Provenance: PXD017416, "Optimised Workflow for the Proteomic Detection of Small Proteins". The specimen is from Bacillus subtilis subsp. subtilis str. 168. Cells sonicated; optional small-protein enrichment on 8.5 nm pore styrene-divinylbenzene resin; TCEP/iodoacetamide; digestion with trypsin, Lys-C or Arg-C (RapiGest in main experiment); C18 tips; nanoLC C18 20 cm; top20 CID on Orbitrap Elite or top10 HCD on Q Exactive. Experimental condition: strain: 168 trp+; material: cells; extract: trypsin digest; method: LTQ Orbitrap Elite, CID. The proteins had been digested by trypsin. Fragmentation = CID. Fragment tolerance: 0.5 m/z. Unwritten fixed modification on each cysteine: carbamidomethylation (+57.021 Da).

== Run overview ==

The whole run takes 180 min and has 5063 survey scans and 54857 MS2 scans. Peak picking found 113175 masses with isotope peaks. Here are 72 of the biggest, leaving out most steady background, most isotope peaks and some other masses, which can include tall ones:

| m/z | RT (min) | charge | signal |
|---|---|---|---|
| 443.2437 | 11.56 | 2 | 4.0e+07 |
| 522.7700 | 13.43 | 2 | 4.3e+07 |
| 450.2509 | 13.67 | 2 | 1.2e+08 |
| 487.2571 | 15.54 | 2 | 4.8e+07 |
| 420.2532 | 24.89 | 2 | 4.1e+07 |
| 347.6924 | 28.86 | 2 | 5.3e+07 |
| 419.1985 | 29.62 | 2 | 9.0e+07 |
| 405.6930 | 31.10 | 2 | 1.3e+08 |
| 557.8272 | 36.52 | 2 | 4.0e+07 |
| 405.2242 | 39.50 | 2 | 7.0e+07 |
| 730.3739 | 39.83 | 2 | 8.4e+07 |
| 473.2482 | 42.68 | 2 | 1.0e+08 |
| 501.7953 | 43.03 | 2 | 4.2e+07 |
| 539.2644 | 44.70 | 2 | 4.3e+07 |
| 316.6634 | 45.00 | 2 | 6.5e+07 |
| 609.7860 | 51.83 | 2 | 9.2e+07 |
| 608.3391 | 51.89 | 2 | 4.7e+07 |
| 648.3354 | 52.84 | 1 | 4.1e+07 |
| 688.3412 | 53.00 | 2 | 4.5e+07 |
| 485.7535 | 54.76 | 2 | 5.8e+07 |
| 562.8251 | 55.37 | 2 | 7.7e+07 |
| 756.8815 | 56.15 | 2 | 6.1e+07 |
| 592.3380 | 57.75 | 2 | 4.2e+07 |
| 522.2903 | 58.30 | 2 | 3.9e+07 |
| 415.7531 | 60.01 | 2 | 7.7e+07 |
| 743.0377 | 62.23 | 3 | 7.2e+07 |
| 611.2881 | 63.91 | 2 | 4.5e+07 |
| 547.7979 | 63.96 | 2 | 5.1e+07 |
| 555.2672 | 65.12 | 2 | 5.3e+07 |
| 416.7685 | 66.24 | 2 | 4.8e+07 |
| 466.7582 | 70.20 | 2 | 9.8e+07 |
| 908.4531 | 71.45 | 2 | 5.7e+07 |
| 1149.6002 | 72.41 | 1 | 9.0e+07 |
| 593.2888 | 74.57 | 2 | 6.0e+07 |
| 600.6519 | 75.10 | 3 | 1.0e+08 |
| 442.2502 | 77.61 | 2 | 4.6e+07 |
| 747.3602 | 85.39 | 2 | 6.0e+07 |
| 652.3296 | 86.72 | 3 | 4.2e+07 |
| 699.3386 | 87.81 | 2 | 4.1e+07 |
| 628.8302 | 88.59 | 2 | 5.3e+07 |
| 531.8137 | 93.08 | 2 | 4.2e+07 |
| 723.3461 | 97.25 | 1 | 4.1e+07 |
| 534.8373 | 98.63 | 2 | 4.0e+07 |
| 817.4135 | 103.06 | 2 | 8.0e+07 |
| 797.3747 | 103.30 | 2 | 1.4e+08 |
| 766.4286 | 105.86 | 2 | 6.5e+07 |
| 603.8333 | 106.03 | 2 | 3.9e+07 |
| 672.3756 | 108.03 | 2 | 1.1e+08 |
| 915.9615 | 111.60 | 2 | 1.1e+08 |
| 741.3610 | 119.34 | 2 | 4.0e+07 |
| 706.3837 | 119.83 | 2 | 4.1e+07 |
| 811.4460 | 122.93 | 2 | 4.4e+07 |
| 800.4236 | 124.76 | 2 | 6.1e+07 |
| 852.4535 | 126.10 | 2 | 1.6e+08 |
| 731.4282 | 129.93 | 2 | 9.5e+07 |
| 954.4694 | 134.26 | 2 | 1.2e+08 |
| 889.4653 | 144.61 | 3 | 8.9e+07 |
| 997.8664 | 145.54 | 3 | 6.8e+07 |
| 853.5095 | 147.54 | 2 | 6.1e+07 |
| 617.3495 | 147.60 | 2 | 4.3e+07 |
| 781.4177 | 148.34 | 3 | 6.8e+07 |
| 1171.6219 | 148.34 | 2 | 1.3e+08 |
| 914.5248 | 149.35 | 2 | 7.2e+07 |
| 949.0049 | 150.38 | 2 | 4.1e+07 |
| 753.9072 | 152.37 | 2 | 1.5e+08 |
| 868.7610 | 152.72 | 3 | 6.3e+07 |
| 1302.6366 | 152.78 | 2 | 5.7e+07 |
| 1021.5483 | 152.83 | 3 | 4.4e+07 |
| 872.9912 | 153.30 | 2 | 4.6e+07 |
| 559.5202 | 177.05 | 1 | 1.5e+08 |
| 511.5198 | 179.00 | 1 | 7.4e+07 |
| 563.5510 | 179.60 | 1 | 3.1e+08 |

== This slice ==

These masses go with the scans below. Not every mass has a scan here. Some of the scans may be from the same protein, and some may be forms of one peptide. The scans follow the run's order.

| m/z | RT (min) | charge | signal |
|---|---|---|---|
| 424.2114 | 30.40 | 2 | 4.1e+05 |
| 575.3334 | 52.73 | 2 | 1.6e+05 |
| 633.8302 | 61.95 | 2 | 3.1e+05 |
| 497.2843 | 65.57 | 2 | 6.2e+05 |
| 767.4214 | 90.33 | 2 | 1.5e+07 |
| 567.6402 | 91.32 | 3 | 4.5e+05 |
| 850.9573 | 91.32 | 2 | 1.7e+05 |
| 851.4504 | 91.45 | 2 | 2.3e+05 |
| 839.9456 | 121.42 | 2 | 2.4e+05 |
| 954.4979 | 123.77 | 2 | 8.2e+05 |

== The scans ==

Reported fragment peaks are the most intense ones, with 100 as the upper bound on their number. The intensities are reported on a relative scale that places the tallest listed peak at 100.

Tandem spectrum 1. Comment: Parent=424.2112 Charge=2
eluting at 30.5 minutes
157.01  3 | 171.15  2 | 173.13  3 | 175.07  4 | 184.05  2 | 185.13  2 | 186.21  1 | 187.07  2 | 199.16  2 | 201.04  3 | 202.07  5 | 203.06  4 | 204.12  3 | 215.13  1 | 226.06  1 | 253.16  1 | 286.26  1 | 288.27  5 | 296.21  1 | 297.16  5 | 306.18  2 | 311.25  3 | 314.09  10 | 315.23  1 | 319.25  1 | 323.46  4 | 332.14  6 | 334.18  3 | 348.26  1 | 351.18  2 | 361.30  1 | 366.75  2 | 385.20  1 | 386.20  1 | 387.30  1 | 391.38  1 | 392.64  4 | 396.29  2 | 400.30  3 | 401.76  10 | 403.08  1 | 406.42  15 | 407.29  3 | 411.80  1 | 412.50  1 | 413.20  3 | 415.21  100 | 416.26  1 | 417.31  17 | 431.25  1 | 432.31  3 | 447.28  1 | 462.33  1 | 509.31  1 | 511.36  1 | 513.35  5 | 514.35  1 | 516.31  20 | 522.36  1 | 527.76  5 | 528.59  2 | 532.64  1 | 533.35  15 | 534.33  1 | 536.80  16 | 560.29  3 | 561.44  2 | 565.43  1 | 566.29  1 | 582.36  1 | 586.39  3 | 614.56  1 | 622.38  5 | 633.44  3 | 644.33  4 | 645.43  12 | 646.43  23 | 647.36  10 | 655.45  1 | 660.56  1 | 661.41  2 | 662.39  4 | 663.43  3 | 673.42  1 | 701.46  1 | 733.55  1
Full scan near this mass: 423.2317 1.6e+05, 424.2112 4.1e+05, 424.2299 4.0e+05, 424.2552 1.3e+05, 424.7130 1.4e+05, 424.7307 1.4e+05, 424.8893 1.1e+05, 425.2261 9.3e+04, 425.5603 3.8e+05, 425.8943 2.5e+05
Fragment annotation: 185.13 b2-H2O+ | 203.06 b2+ | 288.27 y2+ | 314.09 b3-H2O+ | 332.14 b3+ | 400.30 y3-NH3+ | 413.20 b4-H2O+ | 415.21 precursor-H2O++ | 417.31 y3+ | 516.31 y4+ | 560.29 b5+ | 645.43 y5+
Proposed sequence: DSEVEIR
Probability correct: 99%
Source protein: Protein RibT (ribT, P17622)

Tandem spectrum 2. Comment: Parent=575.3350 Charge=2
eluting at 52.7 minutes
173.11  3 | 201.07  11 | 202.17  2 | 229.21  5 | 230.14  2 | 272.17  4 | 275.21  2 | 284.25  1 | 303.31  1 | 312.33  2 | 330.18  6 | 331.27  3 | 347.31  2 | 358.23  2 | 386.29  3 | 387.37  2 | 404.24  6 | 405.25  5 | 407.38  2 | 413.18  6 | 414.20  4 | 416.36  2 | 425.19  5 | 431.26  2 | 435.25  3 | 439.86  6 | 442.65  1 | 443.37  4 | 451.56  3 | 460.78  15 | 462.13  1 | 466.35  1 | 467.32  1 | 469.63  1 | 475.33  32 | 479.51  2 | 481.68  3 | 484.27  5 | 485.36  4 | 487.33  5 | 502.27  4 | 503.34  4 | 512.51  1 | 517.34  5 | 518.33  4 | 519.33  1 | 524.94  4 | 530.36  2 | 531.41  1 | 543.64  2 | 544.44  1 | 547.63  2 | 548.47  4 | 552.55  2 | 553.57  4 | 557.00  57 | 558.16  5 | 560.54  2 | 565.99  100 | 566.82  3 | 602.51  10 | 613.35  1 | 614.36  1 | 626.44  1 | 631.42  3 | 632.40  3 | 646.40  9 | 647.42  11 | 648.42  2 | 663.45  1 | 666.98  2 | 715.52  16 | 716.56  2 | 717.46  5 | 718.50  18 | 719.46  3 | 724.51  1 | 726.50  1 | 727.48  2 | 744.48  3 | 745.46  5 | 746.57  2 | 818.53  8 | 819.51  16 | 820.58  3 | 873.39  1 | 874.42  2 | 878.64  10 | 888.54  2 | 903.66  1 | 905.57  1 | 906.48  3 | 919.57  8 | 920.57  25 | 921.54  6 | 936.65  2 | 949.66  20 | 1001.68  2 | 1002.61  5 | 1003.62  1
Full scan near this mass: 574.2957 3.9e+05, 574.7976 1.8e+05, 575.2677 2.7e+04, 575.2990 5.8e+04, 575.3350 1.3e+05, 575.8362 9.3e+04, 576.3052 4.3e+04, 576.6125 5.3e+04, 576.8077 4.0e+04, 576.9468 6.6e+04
Fragment annotation: 173.11 a2+ | 201.07 b2+ | 272.17 b3+ | 435.25 b4+ | 475.33 y8++ | 487.33 y4+ | 530.36 b5-H2O+ | 548.47 b5+ | 565.99 precursor-H2O++ | 602.51 y5+ | 715.52 y6+ | 819.51 a8+ | 878.64 y7+ | 949.66 y8+
Proposed sequence: TVAYIDAIKR
Probability correct: 99%
Source protein: NADPH-dependent reductase BacG (bacG, P39644)

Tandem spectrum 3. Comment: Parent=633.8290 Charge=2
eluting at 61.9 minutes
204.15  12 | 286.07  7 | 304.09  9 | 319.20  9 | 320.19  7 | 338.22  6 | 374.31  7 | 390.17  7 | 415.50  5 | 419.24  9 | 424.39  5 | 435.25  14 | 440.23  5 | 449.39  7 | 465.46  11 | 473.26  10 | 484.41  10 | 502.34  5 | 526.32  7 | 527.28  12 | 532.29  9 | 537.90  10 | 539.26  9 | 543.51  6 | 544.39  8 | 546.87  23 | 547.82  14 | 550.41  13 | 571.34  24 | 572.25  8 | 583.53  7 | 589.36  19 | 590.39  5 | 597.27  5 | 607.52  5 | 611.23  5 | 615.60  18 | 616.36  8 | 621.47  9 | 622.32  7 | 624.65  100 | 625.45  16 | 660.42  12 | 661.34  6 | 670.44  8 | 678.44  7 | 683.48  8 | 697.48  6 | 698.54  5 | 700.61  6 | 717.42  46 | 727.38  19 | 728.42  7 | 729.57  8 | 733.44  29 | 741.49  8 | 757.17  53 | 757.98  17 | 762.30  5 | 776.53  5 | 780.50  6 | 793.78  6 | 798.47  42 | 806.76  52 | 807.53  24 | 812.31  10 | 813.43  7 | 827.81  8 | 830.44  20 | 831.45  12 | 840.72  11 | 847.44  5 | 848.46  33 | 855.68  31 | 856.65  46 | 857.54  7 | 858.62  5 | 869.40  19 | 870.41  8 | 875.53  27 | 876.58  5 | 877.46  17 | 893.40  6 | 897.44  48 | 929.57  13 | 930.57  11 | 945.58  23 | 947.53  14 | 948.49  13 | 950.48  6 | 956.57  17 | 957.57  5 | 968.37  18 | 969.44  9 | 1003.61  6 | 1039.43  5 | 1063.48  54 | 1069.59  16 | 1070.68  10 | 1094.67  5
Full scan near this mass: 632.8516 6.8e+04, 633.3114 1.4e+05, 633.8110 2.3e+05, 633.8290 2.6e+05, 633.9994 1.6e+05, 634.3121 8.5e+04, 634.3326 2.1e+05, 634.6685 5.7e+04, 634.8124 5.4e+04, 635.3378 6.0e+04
Fragment annotation: 204.15 y2+ | 374.31 y4+ | 419.24 b4+ | 502.34 y5+ | 532.29 b5-H2O+ | 550.41 b5+ | 571.34 y6-H2O+ | 572.25 y6-H2O+ isotope | 589.36 y6+ | 590.39 y6+ isotope | 624.65 precursor-H2O++ | 660.42 y7+ | 661.34 y7+ isotope | 678.44 b7+ | 717.42 y8+ | 830.44 y9-H2O+ | 831.45 y9-H2O+ isotope | 848.46 y9+ | 875.53 b9-H2O+ | 876.58 b9-H2O+ isotope | 893.40 b9+ | 947.53 y10+ | 950.48 b10+ | 1063.48 b11+ | 1094.67 y11+
Proposed sequence: TAFVMGASQGIGK
Probability correct: 99%
Source protein: NADPH-dependent reductase BacG (bacG, P39644)

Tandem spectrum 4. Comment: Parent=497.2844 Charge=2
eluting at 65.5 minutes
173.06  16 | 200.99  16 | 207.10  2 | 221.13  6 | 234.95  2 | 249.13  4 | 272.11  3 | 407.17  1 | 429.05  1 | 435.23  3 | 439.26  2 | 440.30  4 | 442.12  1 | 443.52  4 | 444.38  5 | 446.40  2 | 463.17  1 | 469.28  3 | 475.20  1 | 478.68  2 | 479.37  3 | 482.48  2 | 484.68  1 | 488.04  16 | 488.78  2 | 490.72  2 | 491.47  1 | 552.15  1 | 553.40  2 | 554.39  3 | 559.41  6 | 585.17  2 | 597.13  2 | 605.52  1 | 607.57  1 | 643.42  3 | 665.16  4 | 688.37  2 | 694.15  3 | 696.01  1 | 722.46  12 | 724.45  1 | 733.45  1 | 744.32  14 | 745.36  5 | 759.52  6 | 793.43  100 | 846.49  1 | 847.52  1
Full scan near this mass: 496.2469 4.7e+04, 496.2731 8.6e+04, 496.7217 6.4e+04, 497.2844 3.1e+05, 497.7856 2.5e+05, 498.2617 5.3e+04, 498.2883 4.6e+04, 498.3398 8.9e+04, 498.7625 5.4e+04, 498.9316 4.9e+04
Compared with scan 2, this peptide measures about 156.10 Da lighter. The peaks in common include that scan's b2+, b3+ and b4+. Moved by the same mass: that scan's y6+ to 559.41 (y5+ here), y7+ to 722.46 (y6+ here), y8+ to 793.43 (y7+ here).
Fragment annotation: 173.06 a2+ | 200.99 b2+ | 272.11 b3+ | 435.23 b4+ | 488.04 precursor-H2O++ | 559.41 y5+ | 722.46 y6+ | 793.43 y7+
Proposed sequence: TVAYIDAIK
Probability correct: 99%
Source protein: NADPH-dependent reductase BacG (bacG, P39644)

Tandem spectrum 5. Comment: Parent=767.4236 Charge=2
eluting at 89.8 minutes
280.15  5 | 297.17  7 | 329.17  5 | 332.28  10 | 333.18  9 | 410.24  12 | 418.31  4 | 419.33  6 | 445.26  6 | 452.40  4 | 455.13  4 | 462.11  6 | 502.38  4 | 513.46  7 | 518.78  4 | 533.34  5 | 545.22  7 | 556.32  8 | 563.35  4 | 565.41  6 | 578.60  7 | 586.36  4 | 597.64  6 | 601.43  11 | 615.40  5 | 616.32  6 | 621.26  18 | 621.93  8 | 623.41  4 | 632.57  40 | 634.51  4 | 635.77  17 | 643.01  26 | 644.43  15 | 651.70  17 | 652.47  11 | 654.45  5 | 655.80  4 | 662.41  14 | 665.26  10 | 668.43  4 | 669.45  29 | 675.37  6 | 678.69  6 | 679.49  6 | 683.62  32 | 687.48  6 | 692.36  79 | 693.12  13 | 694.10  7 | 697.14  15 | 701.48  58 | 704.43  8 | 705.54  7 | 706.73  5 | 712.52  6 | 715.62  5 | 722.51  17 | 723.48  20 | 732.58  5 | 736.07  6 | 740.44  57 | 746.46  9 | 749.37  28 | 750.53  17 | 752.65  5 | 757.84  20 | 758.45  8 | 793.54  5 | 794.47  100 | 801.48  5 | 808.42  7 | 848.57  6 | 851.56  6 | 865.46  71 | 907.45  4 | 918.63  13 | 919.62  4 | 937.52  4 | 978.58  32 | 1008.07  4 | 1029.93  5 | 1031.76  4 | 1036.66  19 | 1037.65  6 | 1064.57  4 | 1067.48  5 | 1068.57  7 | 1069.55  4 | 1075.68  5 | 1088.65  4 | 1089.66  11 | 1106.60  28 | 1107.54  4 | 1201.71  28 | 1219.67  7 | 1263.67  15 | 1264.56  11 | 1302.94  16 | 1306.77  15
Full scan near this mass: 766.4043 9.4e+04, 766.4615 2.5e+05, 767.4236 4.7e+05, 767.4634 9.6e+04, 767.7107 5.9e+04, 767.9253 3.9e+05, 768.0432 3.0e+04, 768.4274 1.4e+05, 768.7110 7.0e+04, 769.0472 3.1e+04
Fragment annotation: 297.17 b3-H2O+ | 333.18 y3+ | 410.24 b4-H2O+ | 556.32 b5+ | 601.43 b11++ or y11-H2O++ | 669.45 b6+ | 701.48 b13++ or y13-H2O++ | 712.52 a7+ | 722.51 b7-H2O+ | 723.48 b7-NH3+ | 740.44 b7+ | 758.45 precursor-H2O++ | 794.47 y7+ | 865.46 y8+ | 978.58 y9+ | 1089.66 y10-NH3+ | 1106.60 y10+ | 1107.54 y10+ isotope | 1201.71 b11+ | 1219.67 y11+ | 1306.77 y12+
Proposed sequence: NISIQLAPHNITVN
Probability correct: 99%
Source protein: NADPH-dependent reductase BacG (bacG, P39644)

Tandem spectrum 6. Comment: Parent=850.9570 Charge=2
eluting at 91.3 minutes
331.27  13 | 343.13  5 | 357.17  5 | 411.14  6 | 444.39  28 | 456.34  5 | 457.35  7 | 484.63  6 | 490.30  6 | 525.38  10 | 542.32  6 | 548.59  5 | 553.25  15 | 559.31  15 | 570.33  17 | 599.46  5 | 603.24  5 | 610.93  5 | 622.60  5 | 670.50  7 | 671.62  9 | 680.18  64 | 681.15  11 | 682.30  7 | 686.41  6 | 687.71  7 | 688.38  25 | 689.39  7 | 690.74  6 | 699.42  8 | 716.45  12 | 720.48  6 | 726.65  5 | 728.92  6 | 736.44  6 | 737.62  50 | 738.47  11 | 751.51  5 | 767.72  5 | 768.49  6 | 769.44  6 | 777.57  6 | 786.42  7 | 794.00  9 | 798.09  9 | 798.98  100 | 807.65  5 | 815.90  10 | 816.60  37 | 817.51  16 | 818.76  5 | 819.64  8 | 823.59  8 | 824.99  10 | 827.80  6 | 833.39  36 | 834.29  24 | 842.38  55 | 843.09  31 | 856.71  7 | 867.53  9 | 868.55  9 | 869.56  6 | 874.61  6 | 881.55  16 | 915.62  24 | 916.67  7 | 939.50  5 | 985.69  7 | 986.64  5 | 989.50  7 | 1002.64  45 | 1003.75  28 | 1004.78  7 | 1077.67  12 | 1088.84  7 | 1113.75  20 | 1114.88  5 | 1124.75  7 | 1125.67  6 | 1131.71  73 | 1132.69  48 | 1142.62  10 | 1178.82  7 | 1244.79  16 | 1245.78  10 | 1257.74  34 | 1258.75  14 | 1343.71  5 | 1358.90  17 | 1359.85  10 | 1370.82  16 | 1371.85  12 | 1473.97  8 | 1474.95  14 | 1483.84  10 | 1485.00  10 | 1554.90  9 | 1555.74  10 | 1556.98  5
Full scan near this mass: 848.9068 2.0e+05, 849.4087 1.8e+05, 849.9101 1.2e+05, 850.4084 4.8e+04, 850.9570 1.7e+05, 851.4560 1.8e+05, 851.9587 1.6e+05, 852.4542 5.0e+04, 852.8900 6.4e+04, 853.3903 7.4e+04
Fragment annotation: 331.27 y3+ | 343.13 b3+ | 444.39 y4+ | 457.35 b4+ | 553.25 b5-NH3+ | 559.31 y5+ | 570.33 b5+ | 670.50 y6-H2O+ | 680.18 y12++ | 688.38 y6+ | 689.39 y6+ isotope | 699.42 b6+ | 737.62 y13++ | 768.49 b7-H2O+ | 769.44 b7-NH3+ | 786.42 b7+ | 794.00 y14++ | 816.60 y7+ | 817.51 y7+ isotope | 842.38 precursor-H2O++ | 867.53 b8-H2O+ | 915.62 y8+ | 916.67 y8+ isotope | 1002.64 y9+ | 1003.75 y9+ isotope | 1113.75 y10-H2O+ | 1114.88 y10-H2O+ isotope | 1124.75 b10-H2O+ | 1131.71 y10+ | 1132.69 y10+ isotope | 1142.62 b10+ | 1244.79 y11+ | 1245.78 y11+ isotope | 1257.74 b11+ | 1258.75 b11+ isotope | 1358.90 y12+ | 1359.85 y12+ isotope | 1370.82 b12+ | 1371.85 b12+ isotope | 1473.97 y13+ | 1483.84 b13+ | 1485.00 b13+ isotope | 1554.90 b14+ | 1555.74 b14+ isotope
Proposed sequence: NLDNIESVKEDILAK
Probability correct: 99%
Source protein: NADPH-dependent reductase BacG (bacG, P39644)

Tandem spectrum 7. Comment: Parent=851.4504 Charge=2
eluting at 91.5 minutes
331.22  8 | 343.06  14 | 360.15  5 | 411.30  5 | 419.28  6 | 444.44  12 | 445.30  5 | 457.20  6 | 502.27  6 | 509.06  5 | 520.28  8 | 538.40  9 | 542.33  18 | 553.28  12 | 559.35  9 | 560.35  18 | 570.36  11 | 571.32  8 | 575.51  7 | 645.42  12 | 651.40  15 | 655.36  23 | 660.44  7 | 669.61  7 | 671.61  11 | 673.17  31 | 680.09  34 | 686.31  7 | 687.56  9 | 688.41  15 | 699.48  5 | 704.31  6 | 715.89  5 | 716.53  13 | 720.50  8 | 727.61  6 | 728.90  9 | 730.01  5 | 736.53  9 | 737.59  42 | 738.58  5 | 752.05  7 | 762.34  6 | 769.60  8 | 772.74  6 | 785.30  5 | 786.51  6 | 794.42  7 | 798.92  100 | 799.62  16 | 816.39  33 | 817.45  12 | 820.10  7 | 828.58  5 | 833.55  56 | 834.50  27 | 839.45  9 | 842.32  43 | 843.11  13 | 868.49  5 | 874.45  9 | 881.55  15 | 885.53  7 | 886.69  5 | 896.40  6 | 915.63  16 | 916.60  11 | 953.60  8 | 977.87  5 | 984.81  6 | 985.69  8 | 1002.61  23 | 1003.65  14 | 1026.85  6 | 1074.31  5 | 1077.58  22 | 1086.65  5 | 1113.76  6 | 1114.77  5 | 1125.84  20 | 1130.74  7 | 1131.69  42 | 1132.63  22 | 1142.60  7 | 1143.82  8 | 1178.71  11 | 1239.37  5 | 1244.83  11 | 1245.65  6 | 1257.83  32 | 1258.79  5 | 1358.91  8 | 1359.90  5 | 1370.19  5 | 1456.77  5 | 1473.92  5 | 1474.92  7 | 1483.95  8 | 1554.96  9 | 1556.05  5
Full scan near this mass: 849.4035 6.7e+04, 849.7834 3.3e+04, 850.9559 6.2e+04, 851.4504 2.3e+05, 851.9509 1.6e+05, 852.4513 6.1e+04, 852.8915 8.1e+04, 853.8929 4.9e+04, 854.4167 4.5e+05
Fragment annotation: 331.22 y3+ | 343.06 b3+ | 444.44 y4+ | 457.20 b4+ | 542.33 a5+ or y5-NH3+ | 553.28 b5-NH3+ | 559.35 y5+ | 570.36 b5+ | 680.09 y12++ | 688.41 y6+ | 699.48 b6+ | 737.59 y13++ | 786.51 b7+ | 816.39 y7+ | 817.45 y7+ isotope | 842.32 precursor-H2O++ | 868.49 b8-NH3+ | 885.53 b8+ | 886.69 b8+ isotope | 915.63 y8+ | 916.60 y8+ isotope | 1002.61 y9+ | 1003.65 y9+ isotope | 1113.76 y10-H2O+ | 1114.77 y10-H2O+ isotope | 1131.69 y10+ | 1132.63 y10+ isotope | 1142.60 b10+ | 1244.83 y11+ | 1245.65 y11+ isotope | 1257.83 b11+ | 1258.79 b11+ isotope | 1358.91 y12+ | 1359.90 y12+ isotope | 1456.77 y13-NH3+ | 1473.92 y13+ | 1483.95 b13+ | 1554.96 b14+ | 1556.05 b14+ isotope
Proposed sequence: NLDNIESVKEDILAK picked at isotope +1
Probability correct: 80%
Lower-ranked matches: other (confidence 20%)
Source protein: NADPH-dependent reductase BacG (bacG, P39644), if the peptide is right

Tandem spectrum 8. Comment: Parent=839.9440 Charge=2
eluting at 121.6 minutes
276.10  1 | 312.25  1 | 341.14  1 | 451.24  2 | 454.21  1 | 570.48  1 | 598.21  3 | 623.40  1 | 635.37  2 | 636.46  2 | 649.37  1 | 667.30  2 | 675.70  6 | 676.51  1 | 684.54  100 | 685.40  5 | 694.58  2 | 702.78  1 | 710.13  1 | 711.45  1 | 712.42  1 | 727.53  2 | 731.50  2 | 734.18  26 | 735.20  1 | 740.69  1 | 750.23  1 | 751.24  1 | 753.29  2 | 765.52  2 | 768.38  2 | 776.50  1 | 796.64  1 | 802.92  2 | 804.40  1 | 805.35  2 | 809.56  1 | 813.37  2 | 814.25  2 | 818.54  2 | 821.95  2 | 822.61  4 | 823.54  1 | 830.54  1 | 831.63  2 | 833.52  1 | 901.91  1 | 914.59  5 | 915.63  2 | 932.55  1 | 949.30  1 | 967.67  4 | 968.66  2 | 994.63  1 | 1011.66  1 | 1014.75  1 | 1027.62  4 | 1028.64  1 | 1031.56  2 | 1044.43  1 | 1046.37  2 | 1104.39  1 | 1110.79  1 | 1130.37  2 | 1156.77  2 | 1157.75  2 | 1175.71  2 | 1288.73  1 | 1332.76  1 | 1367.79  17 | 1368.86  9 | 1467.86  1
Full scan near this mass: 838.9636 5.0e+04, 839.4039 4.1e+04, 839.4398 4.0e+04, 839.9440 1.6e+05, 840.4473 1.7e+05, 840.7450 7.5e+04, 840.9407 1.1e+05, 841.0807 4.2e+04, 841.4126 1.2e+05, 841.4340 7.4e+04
Fragment annotation: 598.21 y4+ | 667.30 y5-H2O+ | 684.54 y11++ | 734.18 y12++ | 765.52 b7+ | 914.59 y7+ | 915.63 y7+ isotope | 1027.62 y8+ | 1028.64 y8+ isotope | 1156.77 y9+ | 1157.75 y9+ isotope | 1367.79 y11+ | 1368.86 y11+ isotope
Proposed sequence: VLVPNELTQSFFER
Probability correct: 99%
Source protein: Protein RibT (ribT, P17622)

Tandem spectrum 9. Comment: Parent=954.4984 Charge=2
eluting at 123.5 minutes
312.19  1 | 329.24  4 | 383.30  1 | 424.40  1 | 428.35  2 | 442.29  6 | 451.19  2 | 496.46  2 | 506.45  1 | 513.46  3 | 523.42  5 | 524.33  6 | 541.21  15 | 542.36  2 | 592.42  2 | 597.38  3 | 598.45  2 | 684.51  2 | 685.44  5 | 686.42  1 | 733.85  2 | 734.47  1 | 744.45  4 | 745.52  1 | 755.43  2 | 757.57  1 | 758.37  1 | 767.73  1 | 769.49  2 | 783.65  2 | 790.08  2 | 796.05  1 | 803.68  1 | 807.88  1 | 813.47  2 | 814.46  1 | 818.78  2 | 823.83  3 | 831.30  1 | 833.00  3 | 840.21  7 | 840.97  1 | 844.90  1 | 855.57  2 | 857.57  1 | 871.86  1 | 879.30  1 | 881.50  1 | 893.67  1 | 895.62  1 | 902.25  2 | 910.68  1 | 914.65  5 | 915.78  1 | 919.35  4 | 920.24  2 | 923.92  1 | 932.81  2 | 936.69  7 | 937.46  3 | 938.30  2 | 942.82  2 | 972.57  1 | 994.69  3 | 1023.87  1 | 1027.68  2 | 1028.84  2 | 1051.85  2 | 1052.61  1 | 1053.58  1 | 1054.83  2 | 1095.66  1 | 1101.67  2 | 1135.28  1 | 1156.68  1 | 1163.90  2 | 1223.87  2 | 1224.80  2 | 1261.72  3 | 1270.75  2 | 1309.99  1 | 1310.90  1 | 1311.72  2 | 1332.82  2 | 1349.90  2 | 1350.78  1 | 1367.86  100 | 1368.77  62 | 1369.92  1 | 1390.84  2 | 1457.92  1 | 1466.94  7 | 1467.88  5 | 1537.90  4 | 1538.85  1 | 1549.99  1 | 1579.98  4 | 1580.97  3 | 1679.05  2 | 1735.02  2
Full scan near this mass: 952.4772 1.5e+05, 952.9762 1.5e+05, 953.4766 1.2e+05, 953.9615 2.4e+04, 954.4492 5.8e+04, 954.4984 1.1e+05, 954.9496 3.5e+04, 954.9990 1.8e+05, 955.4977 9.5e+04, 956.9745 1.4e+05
Against scan 8, this peptide measures about 229.11 Da heavier. Shared peaks include scan 8's y7+, y8+, y11+ and y11++. Shifted by that mass: scan 8's b7+ to 994.69 (b9+ here).
Fragment annotation: 329.24 b3+ | 442.29 b4+ | 451.19 y3+ | 513.46 a5+ | 523.42 b5-H2O+ | 524.33 b5-NH3+ | 541.21 b5+ | 542.36 b5+ isotope | 684.51 y11++ | 685.44 y5+ | 686.42 y5+ isotope | 813.47 y6+ | 840.21 y14++ | 914.65 y7+ | 915.78 y7+ isotope | 994.69 b9+ | 1027.68 y8+ | 1028.84 y8+ isotope | 1223.87 b11+ | 1224.80 b11+ isotope | 1367.86 y11+ | 1368.77 y11+ isotope | 1466.94 y12+ | 1467.88 y12+ isotope | 1579.98 y13+ | 1580.97 y13+ isotope | 1679.05 y14+
Proposed sequence: TQVLVPNELTQSFFER
Probability correct: 99%
Source protein: Protein RibT (ribT, P17622)

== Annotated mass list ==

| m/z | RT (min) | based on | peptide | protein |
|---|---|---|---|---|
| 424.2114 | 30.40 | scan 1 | DSEVEIR | ribT |
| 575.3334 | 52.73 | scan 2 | TVAYIDAIKR | bacG |
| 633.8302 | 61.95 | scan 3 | TAFVMGASQGIGK | bacG |
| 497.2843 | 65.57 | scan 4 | TVAYIDAIK | bacG |
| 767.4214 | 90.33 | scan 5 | NISIQLAPHNITVN | bacG |
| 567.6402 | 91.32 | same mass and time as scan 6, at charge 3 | NLDNIESVKEDILAK | bacG |
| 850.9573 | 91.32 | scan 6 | NLDNIESVKEDILAK | bacG |
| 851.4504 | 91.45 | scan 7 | NLDNIESVKEDILAK picked at isotope +1 (uncertain) | bacG, if the peptide is right |
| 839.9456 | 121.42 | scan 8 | VLVPNELTQSFFER | ribT |
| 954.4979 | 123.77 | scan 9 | TQVLVPNELTQSFFER | ribT |

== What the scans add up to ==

- Scans 1, 8 and 9: 3 peptides of Protein RibT (ribT, P17622). These scans cover residues 63-69 and 96-111 of its 124 residues.
- Scans 2, 3, 4, 5 and 6: 5 peptides of NADPH-dependent reductase BacG (bacG, P39644). These scans cover residues 5-17, 36-50, 114-123 and 167-180 of its 259 residues. Scan 7 may belong here too.